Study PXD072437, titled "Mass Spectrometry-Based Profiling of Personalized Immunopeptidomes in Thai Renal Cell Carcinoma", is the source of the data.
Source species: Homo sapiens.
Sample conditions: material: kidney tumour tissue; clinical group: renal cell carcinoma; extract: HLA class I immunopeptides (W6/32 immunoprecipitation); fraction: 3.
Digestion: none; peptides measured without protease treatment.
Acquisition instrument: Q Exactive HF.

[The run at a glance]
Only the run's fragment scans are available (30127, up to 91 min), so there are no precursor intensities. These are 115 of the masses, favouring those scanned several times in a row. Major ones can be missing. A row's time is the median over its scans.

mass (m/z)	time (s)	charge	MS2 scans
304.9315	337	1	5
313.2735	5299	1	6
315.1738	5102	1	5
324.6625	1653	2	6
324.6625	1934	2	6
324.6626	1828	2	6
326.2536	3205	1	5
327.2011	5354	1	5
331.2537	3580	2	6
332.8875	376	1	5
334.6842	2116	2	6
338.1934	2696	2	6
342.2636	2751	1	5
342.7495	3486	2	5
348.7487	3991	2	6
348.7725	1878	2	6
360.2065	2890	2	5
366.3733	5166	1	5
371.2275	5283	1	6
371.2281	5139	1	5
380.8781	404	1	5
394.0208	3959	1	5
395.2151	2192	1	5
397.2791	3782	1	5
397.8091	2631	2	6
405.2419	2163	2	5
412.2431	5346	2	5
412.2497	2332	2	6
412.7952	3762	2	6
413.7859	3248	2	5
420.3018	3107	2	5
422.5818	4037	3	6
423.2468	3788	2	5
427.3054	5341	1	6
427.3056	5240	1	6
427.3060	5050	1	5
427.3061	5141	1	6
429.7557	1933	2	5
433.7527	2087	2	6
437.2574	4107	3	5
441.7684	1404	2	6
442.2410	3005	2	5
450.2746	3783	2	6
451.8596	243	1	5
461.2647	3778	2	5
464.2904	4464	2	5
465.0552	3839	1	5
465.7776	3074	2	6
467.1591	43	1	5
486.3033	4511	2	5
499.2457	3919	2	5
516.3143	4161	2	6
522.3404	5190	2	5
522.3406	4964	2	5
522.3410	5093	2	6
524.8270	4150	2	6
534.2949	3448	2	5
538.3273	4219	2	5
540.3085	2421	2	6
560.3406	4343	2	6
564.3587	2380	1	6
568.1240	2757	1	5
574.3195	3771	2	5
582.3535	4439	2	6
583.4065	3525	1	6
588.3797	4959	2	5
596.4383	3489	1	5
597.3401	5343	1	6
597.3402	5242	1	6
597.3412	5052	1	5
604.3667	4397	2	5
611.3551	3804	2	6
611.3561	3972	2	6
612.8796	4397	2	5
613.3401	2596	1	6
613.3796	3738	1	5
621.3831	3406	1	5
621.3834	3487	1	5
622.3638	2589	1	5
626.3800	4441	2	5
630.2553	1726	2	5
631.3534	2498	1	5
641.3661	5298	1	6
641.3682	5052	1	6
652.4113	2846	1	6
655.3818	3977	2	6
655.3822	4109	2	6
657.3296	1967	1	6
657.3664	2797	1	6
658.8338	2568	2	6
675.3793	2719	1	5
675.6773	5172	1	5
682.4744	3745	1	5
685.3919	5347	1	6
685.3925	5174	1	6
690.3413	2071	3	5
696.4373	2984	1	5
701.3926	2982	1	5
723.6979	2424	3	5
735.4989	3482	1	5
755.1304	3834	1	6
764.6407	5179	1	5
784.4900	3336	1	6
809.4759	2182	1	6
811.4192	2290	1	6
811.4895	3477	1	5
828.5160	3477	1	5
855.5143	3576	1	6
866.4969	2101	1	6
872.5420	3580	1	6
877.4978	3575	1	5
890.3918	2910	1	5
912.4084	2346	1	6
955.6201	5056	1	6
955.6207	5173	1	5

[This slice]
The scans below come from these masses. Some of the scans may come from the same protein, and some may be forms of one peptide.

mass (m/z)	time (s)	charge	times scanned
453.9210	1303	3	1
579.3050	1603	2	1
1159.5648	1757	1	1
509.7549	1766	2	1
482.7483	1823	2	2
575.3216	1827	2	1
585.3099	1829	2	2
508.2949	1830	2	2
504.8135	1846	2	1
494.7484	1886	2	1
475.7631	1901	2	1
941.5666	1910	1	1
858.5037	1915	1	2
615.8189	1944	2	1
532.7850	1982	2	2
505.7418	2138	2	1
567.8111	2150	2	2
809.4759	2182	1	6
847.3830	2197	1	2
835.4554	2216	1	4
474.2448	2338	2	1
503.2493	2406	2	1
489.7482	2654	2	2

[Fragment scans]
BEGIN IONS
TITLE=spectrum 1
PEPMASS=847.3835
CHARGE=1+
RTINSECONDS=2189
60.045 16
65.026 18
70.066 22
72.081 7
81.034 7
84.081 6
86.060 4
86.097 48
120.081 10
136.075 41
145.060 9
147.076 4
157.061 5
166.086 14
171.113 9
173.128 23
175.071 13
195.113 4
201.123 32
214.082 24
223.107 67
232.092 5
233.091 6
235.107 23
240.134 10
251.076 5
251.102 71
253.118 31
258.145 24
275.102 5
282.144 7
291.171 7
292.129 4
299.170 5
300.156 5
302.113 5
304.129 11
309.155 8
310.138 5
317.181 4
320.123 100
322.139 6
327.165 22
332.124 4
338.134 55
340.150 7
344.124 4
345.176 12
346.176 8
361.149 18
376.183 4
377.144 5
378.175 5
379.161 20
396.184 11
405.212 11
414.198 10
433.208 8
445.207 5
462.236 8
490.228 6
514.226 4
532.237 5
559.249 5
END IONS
Fragment matches: {"60.05": "a1", "86.10": "Imm-L/I", "120.08": "Imm-F", "136.08": "Imm-Y", "145.06": "int. GS", "147.08": "int. SS-CO", "157.06": "int. SS-H2O", "166.09": "y1", "171.11": "int. LG", "173.13": "int. SL-CO", "175.07": "int. SS", "201.12": "int. SL", "214.08": "int. GSS-H2O", "223.11": "a2", "232.09": "int. GSS", "235.11": "y2-H2O", "240.13": "int. SLG-H2O", "251.10": "b2", "253.12": "y2", "258.15": "int. SLG", "310.14": "a3", "322.14": "y3-H2O", "338.13": "b3", "340.15": "y3", "345.18": "int. SLGS", "379.16": "y4-H2O", "433.21": "b4-H2O", "490.23": "b5-H2O"}
Proposed sequence: SYSLGSSF
Estimated probability: 98%

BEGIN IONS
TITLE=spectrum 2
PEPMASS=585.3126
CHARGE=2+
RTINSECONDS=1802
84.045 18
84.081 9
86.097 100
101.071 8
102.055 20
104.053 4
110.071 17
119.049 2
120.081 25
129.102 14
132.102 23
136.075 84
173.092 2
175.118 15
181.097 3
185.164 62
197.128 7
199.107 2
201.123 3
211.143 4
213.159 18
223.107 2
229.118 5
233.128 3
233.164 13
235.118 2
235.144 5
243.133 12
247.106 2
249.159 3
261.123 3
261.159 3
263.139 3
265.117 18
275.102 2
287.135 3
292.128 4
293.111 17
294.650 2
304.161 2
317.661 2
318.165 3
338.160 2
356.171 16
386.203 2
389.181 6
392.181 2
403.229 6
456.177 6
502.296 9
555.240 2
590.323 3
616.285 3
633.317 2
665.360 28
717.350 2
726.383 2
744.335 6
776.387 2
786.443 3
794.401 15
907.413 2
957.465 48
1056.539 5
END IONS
Fragment matches: {"84.05": "Imm-E-H2O", "86.10": "Imm-L/I", "102.06": "Imm-E", "136.08": "Imm-Y", "175.12": "y1", "185.16": "a2", "201.12": "int. VE-CO", "213.16": "b2", "229.12": "int. VE", "235.14": "int. VY-CO", "263.14": "int. VY", "265.12": "int. YE-CO", "275.10": "int. YE-H2O", "287.14": "y2-NH3", "293.11": "int. YE", "304.16": "y2", "386.20": "y3-NH3", "392.18": "int. VYE", "403.23": "y3", "456.18": "int. YEY", "502.30": "y4", "555.24": "int. VYEY", "665.36": "y5", "776.39": "y6-H2O", "794.40": "y6", "957.47": "y7", "1056.54": "y8"}
Proposed sequence: LVYEYVVER
Estimated probability: 99%

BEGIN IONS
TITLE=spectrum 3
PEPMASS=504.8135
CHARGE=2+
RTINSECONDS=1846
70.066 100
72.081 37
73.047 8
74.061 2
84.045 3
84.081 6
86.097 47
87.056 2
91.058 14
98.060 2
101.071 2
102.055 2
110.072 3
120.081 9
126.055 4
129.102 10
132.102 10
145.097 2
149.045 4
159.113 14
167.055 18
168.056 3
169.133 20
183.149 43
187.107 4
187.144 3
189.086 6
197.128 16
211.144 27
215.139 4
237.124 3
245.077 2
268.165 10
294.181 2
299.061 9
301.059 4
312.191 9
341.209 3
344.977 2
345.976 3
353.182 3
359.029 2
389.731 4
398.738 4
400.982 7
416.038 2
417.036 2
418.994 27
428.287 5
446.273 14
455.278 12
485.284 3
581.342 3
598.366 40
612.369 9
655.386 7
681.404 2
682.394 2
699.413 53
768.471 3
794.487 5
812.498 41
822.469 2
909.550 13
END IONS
Fragment matches: {"70.07": "Imm-P", "72.08": "Imm-V", "74.06": "Imm-T", "86.10": "Imm-L/I", "87.06": "Imm-N", "132.10": "y1", "169.13": "a2", "183.15": "int. PL-CO", "187.14": "int. LT-CO", "197.13": "b2", "211.14": "int. PL", "215.14": "int. LT", "294.18": "int. PLT-H2O", "312.19": "int. PLT", "341.21": "y6-H2O++", "446.27": "y8-H2O++", "455.28": "y8++", "581.34": "y5-NH3", "598.37": "y5", "681.40": "y6-H2O", "699.41": "y6", "794.49": "y7-H2O", "812.50": "y7", "909.55": "y8"}
Proposed sequence: VPLTPRVNI
Estimated probability: 99%

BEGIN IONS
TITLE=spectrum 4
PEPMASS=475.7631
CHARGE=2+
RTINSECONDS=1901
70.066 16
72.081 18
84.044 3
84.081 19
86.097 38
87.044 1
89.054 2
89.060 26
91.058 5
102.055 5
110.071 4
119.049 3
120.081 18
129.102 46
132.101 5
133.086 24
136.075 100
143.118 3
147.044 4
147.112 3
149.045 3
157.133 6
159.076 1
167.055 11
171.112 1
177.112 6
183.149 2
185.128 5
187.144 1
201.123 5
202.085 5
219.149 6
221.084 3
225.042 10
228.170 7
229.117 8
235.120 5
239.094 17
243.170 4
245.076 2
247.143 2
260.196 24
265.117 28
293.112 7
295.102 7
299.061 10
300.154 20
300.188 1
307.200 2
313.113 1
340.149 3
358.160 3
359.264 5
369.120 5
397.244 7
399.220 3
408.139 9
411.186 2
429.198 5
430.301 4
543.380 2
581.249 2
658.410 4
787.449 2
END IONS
Fragment matches: {"72.08": "Imm-V", "84.04": "Imm-E-H2O", "84.08": "Imm-K-NH3", "86.10": "Imm-L/I", "102.06": "Imm-E", "132.10": "y1", "136.08": "Imm-Y", "143.12": "int. AV-CO", "157.13": "int. IA-CO", "171.11": "int. AV", "185.13": "int. IA", "201.12": "int. DI-CO", "228.17": "int. VK", "229.12": "int. DI", "243.17": "y2-NH3", "245.08": "int. ED", "260.20": "y2", "265.12": "a2", "293.11": "b2", "300.15": "int. DIA", "340.15": "int. EDI-H2O", "358.16": "int. EDI", "359.26": "y3", "399.22": "int. DIAV", "408.14": "b3", "429.20": "int. EDIA", "430.30": "y4", "543.38": "y5", "658.41": "y6", "787.45": "y7"}
Proposed sequence: YEDIAVKL
Estimated probability: 99%

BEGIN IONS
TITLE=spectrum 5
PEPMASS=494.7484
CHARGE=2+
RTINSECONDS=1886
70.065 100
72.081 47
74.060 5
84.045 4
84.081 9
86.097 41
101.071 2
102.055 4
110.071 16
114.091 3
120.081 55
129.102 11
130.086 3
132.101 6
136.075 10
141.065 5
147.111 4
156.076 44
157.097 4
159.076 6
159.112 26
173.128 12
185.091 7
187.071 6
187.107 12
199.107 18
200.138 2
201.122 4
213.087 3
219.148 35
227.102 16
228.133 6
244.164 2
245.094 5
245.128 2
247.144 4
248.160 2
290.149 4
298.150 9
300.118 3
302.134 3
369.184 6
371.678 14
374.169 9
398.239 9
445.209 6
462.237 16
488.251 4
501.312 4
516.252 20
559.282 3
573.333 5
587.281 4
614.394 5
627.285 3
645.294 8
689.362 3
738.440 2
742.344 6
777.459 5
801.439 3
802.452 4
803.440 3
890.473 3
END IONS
Fragment matches: {"70.07": "Imm-P", "72.08": "Imm-V", "84.05": "Imm-E-H2O", "102.06": "Imm-E", "110.07": "Imm-H", "120.08": "Imm-F", "156.08": "y1", "199.11": "int. PE-CO", "219.15": "a2", "227.10": "int. PE", "245.13": "int. FP", "247.14": "b2", "290.15": "int. FAA", "298.15": "y3", "369.18": "y4", "371.68": "y7++", "374.17": "int. FPE", "445.21": "y8++", "516.25": "y5", "587.28": "int. PEFAAA", "627.29": "y6-H2O", "645.29": "y6", "742.34": "y7"}
Proposed sequence: VFPEFAAAH
Estimated probability: 98%

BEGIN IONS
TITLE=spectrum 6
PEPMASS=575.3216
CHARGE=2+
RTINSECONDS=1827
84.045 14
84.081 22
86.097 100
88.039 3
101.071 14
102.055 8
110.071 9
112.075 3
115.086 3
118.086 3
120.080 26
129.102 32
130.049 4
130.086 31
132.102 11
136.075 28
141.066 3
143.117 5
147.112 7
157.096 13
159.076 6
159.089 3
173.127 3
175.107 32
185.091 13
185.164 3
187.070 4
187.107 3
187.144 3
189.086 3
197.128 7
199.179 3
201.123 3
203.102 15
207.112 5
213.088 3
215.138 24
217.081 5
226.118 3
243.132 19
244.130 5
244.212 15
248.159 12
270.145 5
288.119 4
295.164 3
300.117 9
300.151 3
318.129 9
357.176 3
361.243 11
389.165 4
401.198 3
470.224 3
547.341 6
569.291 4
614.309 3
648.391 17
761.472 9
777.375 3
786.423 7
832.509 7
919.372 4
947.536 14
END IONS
Fragment matches: {"84.08": "Imm-K-NH3", "86.10": "Imm-L/I", "88.04": "Imm-D", "129.10": "y1-H2O", "130.09": "y1-NH3", "147.11": "y1", "159.08": "int. DA-CO", "175.11": "a2", "185.09": "b2-H2O", "187.07": "int. DA", "187.11": "int. SV", "187.14": "int. LT-CO", "189.09": "int. TS", "197.13": "int. LT-H2O", "203.10": "b2", "215.14": "int. LT", "217.08": "int. TD", "248.16": "y2", "288.12": "int. TDA", "300.12": "b3-H2O", "318.13": "b3", "361.24": "y3", "389.17": "b4", "401.20": "int. TDAL", "547.34": "y5", "648.39": "y6", "761.47": "y7", "832.51": "y8", "947.54": "y9"}
Proposed sequence: TTDALTSVLTK
Estimated probability: 99%

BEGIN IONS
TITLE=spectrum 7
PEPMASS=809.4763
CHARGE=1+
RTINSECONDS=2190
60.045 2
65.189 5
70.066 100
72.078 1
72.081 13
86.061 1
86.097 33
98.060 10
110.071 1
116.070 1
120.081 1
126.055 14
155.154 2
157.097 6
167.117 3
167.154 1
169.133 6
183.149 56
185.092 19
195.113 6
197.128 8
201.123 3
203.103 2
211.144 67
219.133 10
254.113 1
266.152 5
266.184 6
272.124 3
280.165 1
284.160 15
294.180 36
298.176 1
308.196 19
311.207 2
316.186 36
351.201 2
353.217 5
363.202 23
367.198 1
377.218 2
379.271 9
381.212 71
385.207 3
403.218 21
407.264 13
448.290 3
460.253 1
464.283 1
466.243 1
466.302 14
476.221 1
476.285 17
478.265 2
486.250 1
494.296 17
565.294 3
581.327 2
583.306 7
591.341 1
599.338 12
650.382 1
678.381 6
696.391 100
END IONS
Fragment matches: {"60.05": "Imm-S", "70.07": "Imm-P", "72.08": "Imm-V", "86.10": "Imm-L/I", "157.10": "int. SP-CO", "167.12": "int. PP-CO", "169.13": "int. PV-CO", "183.15": "a2", "185.09": "int. SP", "195.11": "int. PP", "197.13": "int. PV", "201.12": "y2-H2O", "211.14": "b2", "219.13": "y2", "254.11": "int. SPS-H2O", "272.12": "int. SPS", "284.16": "int. PVS", "294.18": "int. PPV", "298.18": "y3-H2O", "308.20": "b3", "316.19": "y3", "379.27": "a4", "381.21": "int. PPVS", "385.21": "y4-H2O", "403.22": "y4", "407.26": "b4", "466.30": "a5", "476.29": "b5-H2O", "478.27": "int. PPVSP", "494.30": "b5", "565.29": "int. PPVSPS", "581.33": "y6-H2O", "599.34": "y6", "650.38": "a7", "678.38": "b7", "696.39": "y7"}
Proposed sequence: IPPVSPSI
Estimated probability: 99%

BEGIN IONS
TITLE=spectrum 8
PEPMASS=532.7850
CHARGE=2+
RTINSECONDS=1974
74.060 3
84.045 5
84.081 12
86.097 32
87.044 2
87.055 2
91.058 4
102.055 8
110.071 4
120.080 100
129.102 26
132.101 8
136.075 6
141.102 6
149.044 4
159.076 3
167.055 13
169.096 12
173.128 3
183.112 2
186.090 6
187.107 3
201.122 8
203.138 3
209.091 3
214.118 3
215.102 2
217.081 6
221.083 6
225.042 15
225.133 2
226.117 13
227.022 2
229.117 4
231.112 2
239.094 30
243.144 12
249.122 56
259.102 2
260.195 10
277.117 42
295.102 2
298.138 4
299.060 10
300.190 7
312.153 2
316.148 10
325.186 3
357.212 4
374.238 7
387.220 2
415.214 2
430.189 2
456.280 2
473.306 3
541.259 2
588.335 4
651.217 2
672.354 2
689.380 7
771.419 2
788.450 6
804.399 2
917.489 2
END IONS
Fragment matches: {"74.06": "Imm-T", "84.05": "Imm-E-H2O", "84.08": "Imm-K-NH3", "86.10": "Imm-L/I", "87.06": "Imm-N", "102.06": "Imm-E", "120.08": "Imm-F", "132.10": "y1", "173.13": "int. VT-CO", "183.11": "int. VT-H2O", "187.11": "int. DV-CO", "201.12": "int. VT", "214.12": "int. VN", "215.10": "int. DV", "217.08": "int. TD", "229.12": "int. EV", "243.14": "int. NK", "249.12": "a2", "260.20": "y2", "277.12": "b2", "298.14": "int. VTD-H2O", "316.15": "int. VTD", "357.21": "y3-NH3", "374.24": "y3", "415.21": "int. VTDV", "430.19": "int. TDVN", "456.28": "y4-NH3", "473.31": "y4", "588.34": "y5", "672.35": "y6-NH3", "689.38": "y6", "771.42": "y7-NH3", "788.45": "y7", "917.49": "y8"}
Proposed sequence: FEVTDVNKL
Estimated probability: 99%

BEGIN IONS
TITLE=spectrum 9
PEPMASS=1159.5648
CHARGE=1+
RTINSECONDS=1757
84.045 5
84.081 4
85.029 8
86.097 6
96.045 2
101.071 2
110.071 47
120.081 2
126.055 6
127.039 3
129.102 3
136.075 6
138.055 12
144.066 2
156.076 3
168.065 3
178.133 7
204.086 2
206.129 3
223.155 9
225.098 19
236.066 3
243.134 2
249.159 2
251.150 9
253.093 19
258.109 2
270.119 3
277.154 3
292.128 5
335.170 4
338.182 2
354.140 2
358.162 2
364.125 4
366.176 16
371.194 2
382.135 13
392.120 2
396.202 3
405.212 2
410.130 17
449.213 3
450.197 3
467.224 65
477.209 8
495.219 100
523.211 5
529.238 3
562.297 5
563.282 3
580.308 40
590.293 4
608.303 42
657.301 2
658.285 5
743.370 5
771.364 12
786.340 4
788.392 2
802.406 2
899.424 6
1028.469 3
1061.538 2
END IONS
Fragment matches: {"84.05": "Imm-E-H2O", "86.10": "Imm-L/I", "101.07": "Imm-Q", "110.07": "Imm-H", "136.08": "Imm-Y", "223.16": "int. HI-CO", "225.10": "int. DH-CO", "243.13": "b2", "249.16": "int. IY-CO", "251.15": "int. HI", "253.09": "int. DH", "258.11": "int. QE", "277.15": "int. IY", "292.13": "int. YQ", "358.16": "b3", "364.13": "int. EDH-H2O", "366.18": "int. DHI", "371.19": "y3-H2O", "382.14": "int. EDH", "405.21": "int. IYQ", "467.22": "a4", "477.21": "b4-H2O", "495.22": "b4", "529.24": "int. DHIY", "580.31": "a5", "590.29": "b5-H2O", "608.30": "b5", "743.37": "a6", "771.36": "b6", "802.41": "y6", "899.42": "b7", "1028.47": "b8"}
Proposed sequence: IEDHIYQEL
Estimated probability: 99%

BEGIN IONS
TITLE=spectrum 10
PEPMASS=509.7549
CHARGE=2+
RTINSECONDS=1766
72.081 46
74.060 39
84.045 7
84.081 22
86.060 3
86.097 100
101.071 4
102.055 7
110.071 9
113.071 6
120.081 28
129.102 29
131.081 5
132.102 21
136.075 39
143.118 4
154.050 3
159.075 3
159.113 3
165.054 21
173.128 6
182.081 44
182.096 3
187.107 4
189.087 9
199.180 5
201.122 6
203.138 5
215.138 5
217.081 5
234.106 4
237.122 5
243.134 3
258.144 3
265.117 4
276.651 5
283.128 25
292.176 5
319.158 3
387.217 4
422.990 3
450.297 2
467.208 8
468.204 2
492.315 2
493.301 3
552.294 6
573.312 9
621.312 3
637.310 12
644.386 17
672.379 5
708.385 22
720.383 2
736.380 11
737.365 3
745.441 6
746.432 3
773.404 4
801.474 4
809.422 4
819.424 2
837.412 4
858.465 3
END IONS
Fragment matches: {"72.08": "Imm-V", "74.06": "Imm-T", "86.10": "Imm-L/I", "136.08": "Imm-Y", "173.13": "int. VT-CO", "182.08": "y1", "201.12": "int. VT", "258.14": "int. GVT", "265.12": "y2-H2O", "283.13": "y2", "292.18": "a2", "319.16": "b5++", "467.21": "b3", "552.29": "y5", "573.31": "b5-CH4SO", "637.31": "b5", "672.38": "b6-CH4SO", "708.39": "a6", "736.38": "b6", "819.42": "b7-H2O", "837.41": "b7"}
Proposed sequence: RYM[Oxidation]IGVTY
Estimated probability: 95%

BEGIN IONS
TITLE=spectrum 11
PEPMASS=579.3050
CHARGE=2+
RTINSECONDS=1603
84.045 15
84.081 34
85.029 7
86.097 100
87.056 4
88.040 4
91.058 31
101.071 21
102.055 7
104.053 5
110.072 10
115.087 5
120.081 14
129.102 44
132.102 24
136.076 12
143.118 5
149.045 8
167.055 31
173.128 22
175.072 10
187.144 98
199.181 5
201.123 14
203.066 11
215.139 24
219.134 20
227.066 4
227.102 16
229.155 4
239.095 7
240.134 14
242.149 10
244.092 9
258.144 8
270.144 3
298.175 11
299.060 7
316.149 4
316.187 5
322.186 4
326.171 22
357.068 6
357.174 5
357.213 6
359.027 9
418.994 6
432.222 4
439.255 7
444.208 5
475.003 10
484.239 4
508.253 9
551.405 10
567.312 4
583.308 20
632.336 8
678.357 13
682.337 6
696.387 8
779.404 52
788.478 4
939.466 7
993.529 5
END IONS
Fragment matches: {"84.05": "Imm-E-H2O", "84.08": "Imm-K-NH3", "86.10": "Imm-L/I", "88.04": "Imm-D", "101.07": "Imm-Q", "102.06": "Imm-E", "132.10": "y1", "201.12": "y2-H2O", "219.13": "y2", "240.13": "b2-H2O", "258.14": "b2", "316.15": "y3-H2O", "326.17": "int. PEV", "357.17": "int. LQD", "439.26": "int. PEVL", "444.21": "y4-H2O", "484.24": "b4", "567.31": "int. PEVLQ", "583.31": "b5", "682.34": "int. PEVLQD", "696.39": "b6", "939.47": "b8"}
Proposed sequence: KEPEVLQDSL
Estimated probability: 99%

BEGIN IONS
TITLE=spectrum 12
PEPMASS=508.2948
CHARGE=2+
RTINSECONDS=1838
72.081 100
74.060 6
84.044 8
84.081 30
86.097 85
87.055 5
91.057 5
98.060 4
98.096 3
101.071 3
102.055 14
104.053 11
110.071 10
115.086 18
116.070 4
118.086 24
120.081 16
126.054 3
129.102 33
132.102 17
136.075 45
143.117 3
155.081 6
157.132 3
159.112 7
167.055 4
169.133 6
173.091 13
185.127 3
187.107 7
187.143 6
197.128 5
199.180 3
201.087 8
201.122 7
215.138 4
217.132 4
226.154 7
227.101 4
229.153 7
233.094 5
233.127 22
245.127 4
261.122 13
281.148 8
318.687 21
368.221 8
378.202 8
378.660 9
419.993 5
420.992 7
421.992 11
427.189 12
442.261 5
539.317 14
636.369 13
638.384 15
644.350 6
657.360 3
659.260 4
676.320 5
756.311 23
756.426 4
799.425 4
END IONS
Fragment matches: {"72.08": "Imm-V", "84.04": "Imm-E-H2O", "84.08": "Imm-K-NH3", "86.10": "Imm-L/I", "102.06": "Imm-E", "118.09": "y1", "136.08": "Imm-Y", "169.13": "a2", "197.13": "b2", "281.15": "y2", "368.22": "b7++", "378.20": "y3", "442.26": "int. KALE", "539.32": "int. PKALE", "636.37": "int. PKALEP", "638.38": "b6"}
Proposed sequence: VPKALEPYV
Estimated probability: 60%
Other contenders: EAKLPPVYV, 10%; anything else, 30%
More than one sequence is compatible with the scan.

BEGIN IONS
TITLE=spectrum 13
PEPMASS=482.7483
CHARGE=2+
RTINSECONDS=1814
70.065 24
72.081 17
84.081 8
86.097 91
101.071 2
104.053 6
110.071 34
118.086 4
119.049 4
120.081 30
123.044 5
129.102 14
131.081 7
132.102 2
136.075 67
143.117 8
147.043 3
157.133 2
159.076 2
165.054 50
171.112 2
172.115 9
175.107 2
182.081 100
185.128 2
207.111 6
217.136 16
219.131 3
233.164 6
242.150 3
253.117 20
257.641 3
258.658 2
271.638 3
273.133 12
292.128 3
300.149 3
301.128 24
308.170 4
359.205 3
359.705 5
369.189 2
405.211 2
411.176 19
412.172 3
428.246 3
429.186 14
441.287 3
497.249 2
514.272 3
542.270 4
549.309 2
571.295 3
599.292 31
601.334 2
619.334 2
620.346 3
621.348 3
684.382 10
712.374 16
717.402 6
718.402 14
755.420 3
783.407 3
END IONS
Fragment matches: {"86.10": "Imm-L/I", "101.07": "Imm-Q", "110.07": "Imm-H", "136.08": "Imm-Y", "143.12": "int. LG-CO", "157.13": "int. LA-CO", "171.11": "int. LG", "182.08": "y1", "185.13": "int. LA", "242.15": "int. QL", "253.12": "y2", "271.64": "b4++", "273.13": "a2", "292.13": "int. YQ", "300.15": "b5++", "301.13": "b2", "405.21": "y4-H2O", "411.18": "b3-H2O", "429.19": "b3", "514.27": "a4", "542.27": "b4", "571.30": "a5", "599.29": "b5", "684.38": "a6", "712.37": "b6", "755.42": "a7", "783.41": "b7"}
Proposed sequence: HYQLGLAY
Estimated probability: 99%

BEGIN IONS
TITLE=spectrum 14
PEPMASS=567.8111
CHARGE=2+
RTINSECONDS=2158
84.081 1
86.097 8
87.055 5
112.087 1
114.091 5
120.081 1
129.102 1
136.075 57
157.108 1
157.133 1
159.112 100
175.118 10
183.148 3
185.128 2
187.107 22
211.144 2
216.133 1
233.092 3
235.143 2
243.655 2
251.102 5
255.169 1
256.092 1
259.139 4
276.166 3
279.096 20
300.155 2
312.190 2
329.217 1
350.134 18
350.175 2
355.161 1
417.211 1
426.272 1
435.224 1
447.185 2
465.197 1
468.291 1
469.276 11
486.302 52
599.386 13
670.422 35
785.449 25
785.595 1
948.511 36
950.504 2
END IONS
Fragment matches: {"86.10": "Imm-L/I", "112.09": "Imm-R-NH3", "136.08": "Imm-Y", "157.11": "y1-H2O", "157.13": "int. AL-CO", "159.11": "a2", "175.12": "y1", "183.15": "int. LP-CO", "185.13": "int. AL", "187.11": "b2", "211.14": "int. LP", "251.10": "int. YD-CO", "259.14": "y2-NH3", "276.17": "y2", "279.10": "int. YD", "300.16": "int. DAL", "312.19": "int. PLT", "350.13": "int. YDA", "447.19": "b4-H2O", "465.20": "b4", "468.29": "y4-H2O", "469.28": "y4-NH3", "486.30": "y4", "599.39": "y5", "670.42": "y6", "785.45": "y7", "948.51": "y8"}
Proposed sequence: SVYDALPLTR
Estimated probability: 99%

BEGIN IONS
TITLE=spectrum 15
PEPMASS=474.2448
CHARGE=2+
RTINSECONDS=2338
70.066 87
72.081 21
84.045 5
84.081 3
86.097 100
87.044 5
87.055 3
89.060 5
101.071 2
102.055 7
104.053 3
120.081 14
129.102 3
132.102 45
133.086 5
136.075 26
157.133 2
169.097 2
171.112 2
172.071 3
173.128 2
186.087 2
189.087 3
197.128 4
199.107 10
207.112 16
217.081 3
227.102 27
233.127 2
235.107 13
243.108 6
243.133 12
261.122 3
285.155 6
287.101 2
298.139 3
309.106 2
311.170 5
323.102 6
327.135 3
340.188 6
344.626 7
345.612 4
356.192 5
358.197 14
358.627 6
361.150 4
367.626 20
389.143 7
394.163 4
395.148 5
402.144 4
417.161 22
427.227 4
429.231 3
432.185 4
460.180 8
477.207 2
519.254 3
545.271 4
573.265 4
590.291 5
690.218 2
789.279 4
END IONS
Fragment matches: {"70.07": "Imm-P", "84.05": "Imm-E-H2O", "86.10": "Imm-L/I", "87.06": "Imm-N", "102.06": "Imm-E", "132.10": "y1", "136.08": "Imm-Y", "169.10": "int. AP", "171.11": "int. IG", "172.07": "int. GN", "186.09": "int. NA", "199.11": "int. PE-CO", "207.11": "a2", "227.10": "int. PE", "235.11": "b2", "243.11": "int. GNA", "243.13": "y2-H2O", "285.16": "int. IGN", "298.14": "int. APE", "340.19": "y3-H2O", "356.19": "int. AIGN", "358.20": "y3", "429.23": "y4", "519.25": "b5", "573.27": "b6-NH3", "590.29": "b6"}
Proposed sequence: YAIGNAPEL
Estimated probability: 95%

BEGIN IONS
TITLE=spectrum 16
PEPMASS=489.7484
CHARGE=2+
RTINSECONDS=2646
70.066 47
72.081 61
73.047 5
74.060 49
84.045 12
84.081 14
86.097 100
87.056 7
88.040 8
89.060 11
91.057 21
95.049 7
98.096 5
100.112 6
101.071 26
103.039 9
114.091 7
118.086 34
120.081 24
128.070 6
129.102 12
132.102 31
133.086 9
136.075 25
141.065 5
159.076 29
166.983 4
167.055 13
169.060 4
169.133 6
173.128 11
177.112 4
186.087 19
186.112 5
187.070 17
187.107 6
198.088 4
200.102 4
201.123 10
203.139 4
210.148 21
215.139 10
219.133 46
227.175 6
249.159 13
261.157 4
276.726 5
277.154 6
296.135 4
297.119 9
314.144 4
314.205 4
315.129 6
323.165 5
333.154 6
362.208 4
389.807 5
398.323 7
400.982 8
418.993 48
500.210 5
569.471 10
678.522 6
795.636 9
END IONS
Fragment matches: {"72.08": "Imm-V", "74.06": "Imm-T", "84.05": "Imm-Q-NH3", "86.10": "Imm-L/I", "88.04": "a1", "101.07": "Imm-Q", "118.09": "y1", "120.08": "Imm-F", "159.08": "a2", "169.06": "b2-H2O", "187.07": "b2", "201.12": "y2-H2O", "219.13": "y2", "297.12": "b3-H2O", "314.14": "int. QGQ", "314.21": "y3-H2O", "315.13": "b3", "333.15": "int. GQF", "362.21": "int. FLT", "500.21": "b5"}
Proposed sequence: DAQGQFLTV
Estimated probability: 98%

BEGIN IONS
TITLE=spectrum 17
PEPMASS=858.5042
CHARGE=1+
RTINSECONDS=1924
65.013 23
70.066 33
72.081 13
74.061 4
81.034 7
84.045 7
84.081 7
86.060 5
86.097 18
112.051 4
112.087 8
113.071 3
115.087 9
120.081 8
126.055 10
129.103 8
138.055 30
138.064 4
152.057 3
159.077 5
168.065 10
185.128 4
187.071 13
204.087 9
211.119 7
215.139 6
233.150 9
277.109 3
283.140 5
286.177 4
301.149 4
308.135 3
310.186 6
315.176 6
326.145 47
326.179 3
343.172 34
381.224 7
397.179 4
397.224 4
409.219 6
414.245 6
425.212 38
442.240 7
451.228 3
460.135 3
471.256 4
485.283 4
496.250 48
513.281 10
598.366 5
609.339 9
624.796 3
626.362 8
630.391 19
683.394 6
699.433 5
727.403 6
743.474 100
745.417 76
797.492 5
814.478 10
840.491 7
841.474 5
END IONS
Fragment matches: {"72.08": "Imm-V", "74.06": "Imm-T", "86.10": "Imm-L/I", "112.09": "Imm-R-NH3", "159.08": "a2", "185.13": "int. AI", "187.07": "b2", "215.14": "y2-H2O", "233.15": "y2", "286.18": "int. AIT", "315.18": "a3", "343.17": "b3", "414.25": "a4", "425.21": "b4-NH3", "442.24": "b4", "485.28": "a5", "496.25": "b5-NH3", "513.28": "b5", "598.37": "a6", "609.34": "b6-NH3", "626.36": "b6", "727.40": "b7", "743.47": "y7", "840.49": "parent-H2O", "841.47": "parent-NH3"}
Proposed sequence: DARVAITI
Estimated probability: 99%

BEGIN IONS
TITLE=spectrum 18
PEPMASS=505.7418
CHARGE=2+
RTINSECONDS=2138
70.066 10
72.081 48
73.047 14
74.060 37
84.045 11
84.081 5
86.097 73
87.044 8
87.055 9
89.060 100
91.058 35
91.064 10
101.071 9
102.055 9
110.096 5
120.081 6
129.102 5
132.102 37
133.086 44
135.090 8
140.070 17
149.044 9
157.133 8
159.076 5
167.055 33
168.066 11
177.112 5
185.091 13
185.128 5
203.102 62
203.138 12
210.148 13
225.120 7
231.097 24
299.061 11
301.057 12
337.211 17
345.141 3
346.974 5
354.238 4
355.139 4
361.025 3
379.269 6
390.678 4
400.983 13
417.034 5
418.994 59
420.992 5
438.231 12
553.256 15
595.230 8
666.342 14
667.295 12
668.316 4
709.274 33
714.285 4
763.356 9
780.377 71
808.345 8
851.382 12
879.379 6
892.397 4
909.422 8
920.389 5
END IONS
Fragment matches: {"74.06": "a1", "84.05": "Imm-E-H2O", "86.10": "Imm-L/I", "87.06": "Imm-N", "101.07": "Imm-Q", "102.06": "Imm-E", "120.08": "Imm-F", "132.10": "y1", "203.10": "a2", "231.10": "b2", "345.14": "b3", "666.34": "y6", "763.36": "y7-NH3", "780.38": "y7", "851.38": "a8", "879.38": "b8", "892.40": "y8-NH3", "909.42": "y8"}
Proposed sequence: TENFASQTL
Estimated probability: 85%
Other contenders: anything else, 15%

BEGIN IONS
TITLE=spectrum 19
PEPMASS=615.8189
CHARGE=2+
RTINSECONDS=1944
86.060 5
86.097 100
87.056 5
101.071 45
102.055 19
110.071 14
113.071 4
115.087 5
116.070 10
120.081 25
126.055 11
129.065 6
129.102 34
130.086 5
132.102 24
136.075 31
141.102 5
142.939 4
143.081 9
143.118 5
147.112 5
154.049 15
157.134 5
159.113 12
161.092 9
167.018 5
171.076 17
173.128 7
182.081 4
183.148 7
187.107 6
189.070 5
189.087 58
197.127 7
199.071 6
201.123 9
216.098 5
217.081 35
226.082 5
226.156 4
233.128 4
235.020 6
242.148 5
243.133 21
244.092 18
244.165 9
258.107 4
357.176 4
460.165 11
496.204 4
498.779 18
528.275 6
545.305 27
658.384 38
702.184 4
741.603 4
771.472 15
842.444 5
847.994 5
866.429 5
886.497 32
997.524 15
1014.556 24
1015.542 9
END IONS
Fragment matches: {"86.10": "Imm-L/I", "101.07": "Imm-Q", "102.06": "Imm-E", "132.10": "y1", "189.09": "a2", "199.07": "b2-H2O", "216.10": "int. QD-CO", "217.08": "b2", "243.13": "y2-H2O", "244.09": "int. QD", "258.11": "int. EQ", "357.18": "int. QDI", "460.17": "b4", "498.78": "y8-H2O++", "528.28": "y4-NH3", "545.31": "y4", "658.38": "y5", "771.47": "y6", "886.50": "y7", "997.52": "y8-NH3", "1014.56": "y8"}
Proposed sequence: SEQDILRQEL
Estimated probability: 99%

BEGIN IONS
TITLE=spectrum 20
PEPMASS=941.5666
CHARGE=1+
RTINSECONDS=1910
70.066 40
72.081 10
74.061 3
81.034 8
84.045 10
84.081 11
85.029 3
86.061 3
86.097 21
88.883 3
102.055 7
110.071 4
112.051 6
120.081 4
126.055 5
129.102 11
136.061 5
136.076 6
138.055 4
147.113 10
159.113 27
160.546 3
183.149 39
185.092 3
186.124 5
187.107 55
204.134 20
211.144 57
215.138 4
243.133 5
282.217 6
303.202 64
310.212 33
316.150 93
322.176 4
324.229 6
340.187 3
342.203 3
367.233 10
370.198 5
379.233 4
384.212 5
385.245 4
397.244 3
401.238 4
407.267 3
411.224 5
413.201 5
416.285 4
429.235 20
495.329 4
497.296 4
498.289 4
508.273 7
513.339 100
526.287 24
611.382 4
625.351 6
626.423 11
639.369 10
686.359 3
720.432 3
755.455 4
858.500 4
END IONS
Fragment matches: {"70.07": "Imm-P", "72.08": "Imm-V", "84.05": "Imm-E-H2O", "84.08": "Imm-K-NH3", "86.10": "Imm-L/I", "102.06": "Imm-E", "129.10": "y1-H2O", "147.11": "y1", "159.11": "a2", "183.15": "int. LP-CO", "186.12": "y2-H2O", "187.11": "b2", "204.13": "y2", "211.14": "int. LP", "215.14": "int. EL-CO", "243.13": "int. EL", "303.20": "y3", "310.21": "int. PIV", "316.15": "b3", "322.18": "int. ELP-H2O", "324.23": "int. LPI", "340.19": "int. ELP", "342.20": "int. VEL", "367.23": "int. PIVG", "401.24": "a4", "411.22": "b4-H2O", "416.29": "y4", "429.24": "b4", "498.29": "a5", "508.27": "b5-H2O", "513.34": "y5", "526.29": "b5", "626.42": "y6", "639.37": "b6", "720.43": "b7-H2O"}
Proposed sequence: SVELPIVGK
Estimated probability: 99%

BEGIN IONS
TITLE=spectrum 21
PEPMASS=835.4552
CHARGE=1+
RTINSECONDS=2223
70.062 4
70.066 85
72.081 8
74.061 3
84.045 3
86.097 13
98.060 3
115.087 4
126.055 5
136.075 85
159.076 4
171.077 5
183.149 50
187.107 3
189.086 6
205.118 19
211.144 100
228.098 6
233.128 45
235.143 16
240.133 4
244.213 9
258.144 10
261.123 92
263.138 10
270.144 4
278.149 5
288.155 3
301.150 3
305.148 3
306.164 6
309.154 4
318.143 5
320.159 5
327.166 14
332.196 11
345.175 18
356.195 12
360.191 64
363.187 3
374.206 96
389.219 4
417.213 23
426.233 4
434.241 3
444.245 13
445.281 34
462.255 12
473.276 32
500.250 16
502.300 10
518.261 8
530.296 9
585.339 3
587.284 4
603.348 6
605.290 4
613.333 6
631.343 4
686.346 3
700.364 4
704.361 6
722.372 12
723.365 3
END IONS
Fragment matches: {"70.07": "Imm-P", "72.08": "Imm-V", "74.06": "Imm-T", "86.10": "Imm-L/I", "136.08": "Imm-Y", "159.08": "int. GT", "171.08": "int. TS-H2O", "183.15": "a2", "187.11": "y2-H2O", "189.09": "int. TS", "205.12": "y2", "211.14": "b2", "233.13": "int. PY-CO", "235.14": "int. YV-CO", "240.13": "int. VGT-H2O", "258.14": "int. VGT", "261.12": "int. PY", "263.14": "int. YV", "288.16": "y3-H2O", "306.16": "y3", "320.16": "int. YVG", "345.18": "y4-H2O", "360.19": "int. PYV", "363.19": "y4", "374.21": "b3", "417.21": "int. PYVG", "444.25": "y5-H2O", "445.28": "a4", "462.26": "y5", "473.28": "b4", "502.30": "a5", "518.26": "int. PYVGT", "530.30": "b5", "603.35": "a6", "605.29": "int. PYVGTS", "613.33": "b6-H2O", "631.34": "b6", "700.36": "b7-H2O", "704.36": "y7-H2O", "722.37": "y7"}
Proposed sequence: LPYVGTSV
Estimated probability: 99%

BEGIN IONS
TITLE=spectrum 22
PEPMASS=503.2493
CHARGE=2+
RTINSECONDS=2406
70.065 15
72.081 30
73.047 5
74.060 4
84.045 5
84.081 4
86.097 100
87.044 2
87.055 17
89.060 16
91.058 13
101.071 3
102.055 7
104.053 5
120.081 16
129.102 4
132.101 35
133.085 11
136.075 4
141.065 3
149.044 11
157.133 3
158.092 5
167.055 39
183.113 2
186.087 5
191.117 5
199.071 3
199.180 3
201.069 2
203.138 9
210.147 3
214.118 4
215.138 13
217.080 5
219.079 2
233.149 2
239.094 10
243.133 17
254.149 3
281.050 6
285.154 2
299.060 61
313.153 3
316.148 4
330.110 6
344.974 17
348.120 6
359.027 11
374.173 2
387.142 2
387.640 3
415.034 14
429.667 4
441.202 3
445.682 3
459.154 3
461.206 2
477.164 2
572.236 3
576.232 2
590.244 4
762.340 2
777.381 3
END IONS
Fragment matches: {"72.08": "Imm-V", "84.05": "Imm-E-H2O", "86.10": "Imm-L/I", "87.06": "Imm-N", "102.06": "Imm-E", "104.05": "Imm-M", "132.10": "y1", "203.14": "y2", "215.14": "a2", "243.13": "b2", "285.15": "int. VNA", "316.15": "int. SEV", "330.11": "int. EMS-H2O", "348.12": "int. EMS", "374.17": "b3", "461.21": "b4", "477.16": "int. EMSE", "572.24": "b5-H2O", "590.24": "b5"}
Proposed sequence: IEMSEVNAL
Estimated probability: 99%

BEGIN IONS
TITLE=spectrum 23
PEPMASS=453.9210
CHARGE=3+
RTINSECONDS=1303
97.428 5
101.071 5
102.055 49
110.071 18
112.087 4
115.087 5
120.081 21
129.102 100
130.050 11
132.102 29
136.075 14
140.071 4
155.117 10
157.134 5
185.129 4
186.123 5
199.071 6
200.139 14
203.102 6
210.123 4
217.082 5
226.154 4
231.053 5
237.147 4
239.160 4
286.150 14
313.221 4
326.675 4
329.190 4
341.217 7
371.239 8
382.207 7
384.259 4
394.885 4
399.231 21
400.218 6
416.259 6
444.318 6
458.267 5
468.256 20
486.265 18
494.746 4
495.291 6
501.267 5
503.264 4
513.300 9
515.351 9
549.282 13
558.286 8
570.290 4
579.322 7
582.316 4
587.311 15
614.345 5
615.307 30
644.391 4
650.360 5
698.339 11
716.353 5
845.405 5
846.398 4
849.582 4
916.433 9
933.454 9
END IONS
Fragment matches: {"102.06": "Imm-E", "112.09": "Imm-R-NH3", "132.10": "y1", "286.15": "b2", "313.22": "int. KAL", "371.24": "a3", "382.21": "b3-NH3", "384.26": "int. AKAL", "399.23": "b3", "400.22": "int. EAKA", "444.32": "y4", "458.27": "a4", "468.26": "b4-H2O", "486.27": "b4", "515.35": "y5", "549.28": "b10-H2O++", "558.29": "b10++", "587.31": "a5", "615.31": "b5", "644.39": "y6", "698.34": "b6-H2O", "716.35": "b6", "845.41": "b7", "916.43": "b8"}
Proposed sequence: REISETEAKALL
Estimated probability: 99%

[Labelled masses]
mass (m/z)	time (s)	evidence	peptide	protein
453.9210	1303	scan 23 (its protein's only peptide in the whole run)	REISETEAKALL	TFE3 (rests on one peptide)
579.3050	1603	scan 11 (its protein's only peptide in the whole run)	KEPEVLQDSL	NBPF1 (or a close relative) (rests on one peptide)
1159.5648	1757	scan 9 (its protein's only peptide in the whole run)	IEDHIYQEL	TCEA3 (rests on one peptide)
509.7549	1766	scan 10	RYM[Oxidation]IGVTY	FLNB
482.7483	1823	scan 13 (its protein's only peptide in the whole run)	HYQLGLAY	NASP (rests on one peptide)
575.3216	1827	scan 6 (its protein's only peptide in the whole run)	TTDALTSVLTK	ANK3 (rests on one peptide)
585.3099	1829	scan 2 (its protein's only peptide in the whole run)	LVYEYVVER	TUT4 (rests on one peptide)
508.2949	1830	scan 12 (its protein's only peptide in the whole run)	VPKALEPYV (uncertain)	TFDP3 (or a close relative), if the peptide is right (rests on one peptide)
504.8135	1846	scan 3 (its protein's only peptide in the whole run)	VPLTPRVNI	EEPD1 (rests on one peptide)
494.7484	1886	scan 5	VFPEFAAAH	OGT
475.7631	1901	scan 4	YEDIAVKL	OGT
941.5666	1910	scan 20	SVELPIVGK	PEDS1
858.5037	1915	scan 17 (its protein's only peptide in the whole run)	DARVAITI	MGRN1 (or a close relative) (rests on one peptide)
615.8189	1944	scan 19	SEQDILRQEL	AUTS2
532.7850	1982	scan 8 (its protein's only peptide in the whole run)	FEVTDVNKL	IQSEC3 (rests on one peptide)
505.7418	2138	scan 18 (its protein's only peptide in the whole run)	TENFASQTL	SPIB (rests on one peptide)
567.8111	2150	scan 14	SVYDALPLTR	ATM
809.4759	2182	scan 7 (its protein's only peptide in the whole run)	IPPVSPSI	ARRDC3 (rests on one peptide)
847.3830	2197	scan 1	SYSLGSSF	KRT8 (or a close relative)
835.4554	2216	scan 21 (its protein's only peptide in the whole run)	LPYVGTSV	FBXL5 (rests on one peptide)
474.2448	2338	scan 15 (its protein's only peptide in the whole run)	YAIGNAPEL	BAP1 (rests on one peptide)
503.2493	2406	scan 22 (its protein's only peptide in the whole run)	IEMSEVNAL	PEX2 (rests on one peptide)
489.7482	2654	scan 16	DAQGQFLTV	ATM

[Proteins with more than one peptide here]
- Scans 4 and 5: 2 peptides of UDP-N-acetylglucosamine--peptide N-acetylglucosaminyltransferase 110 kDa subunit (OGT, O15294). These scans cover residues 356-364 and 976-983 of its 1046 residues.
- Scans 14 and 16: 2 peptides of Serine-protein kinase ATM (ATM, Q13315). These scans cover residues 1013-1021 and 1601-1610 of its 3056 residues.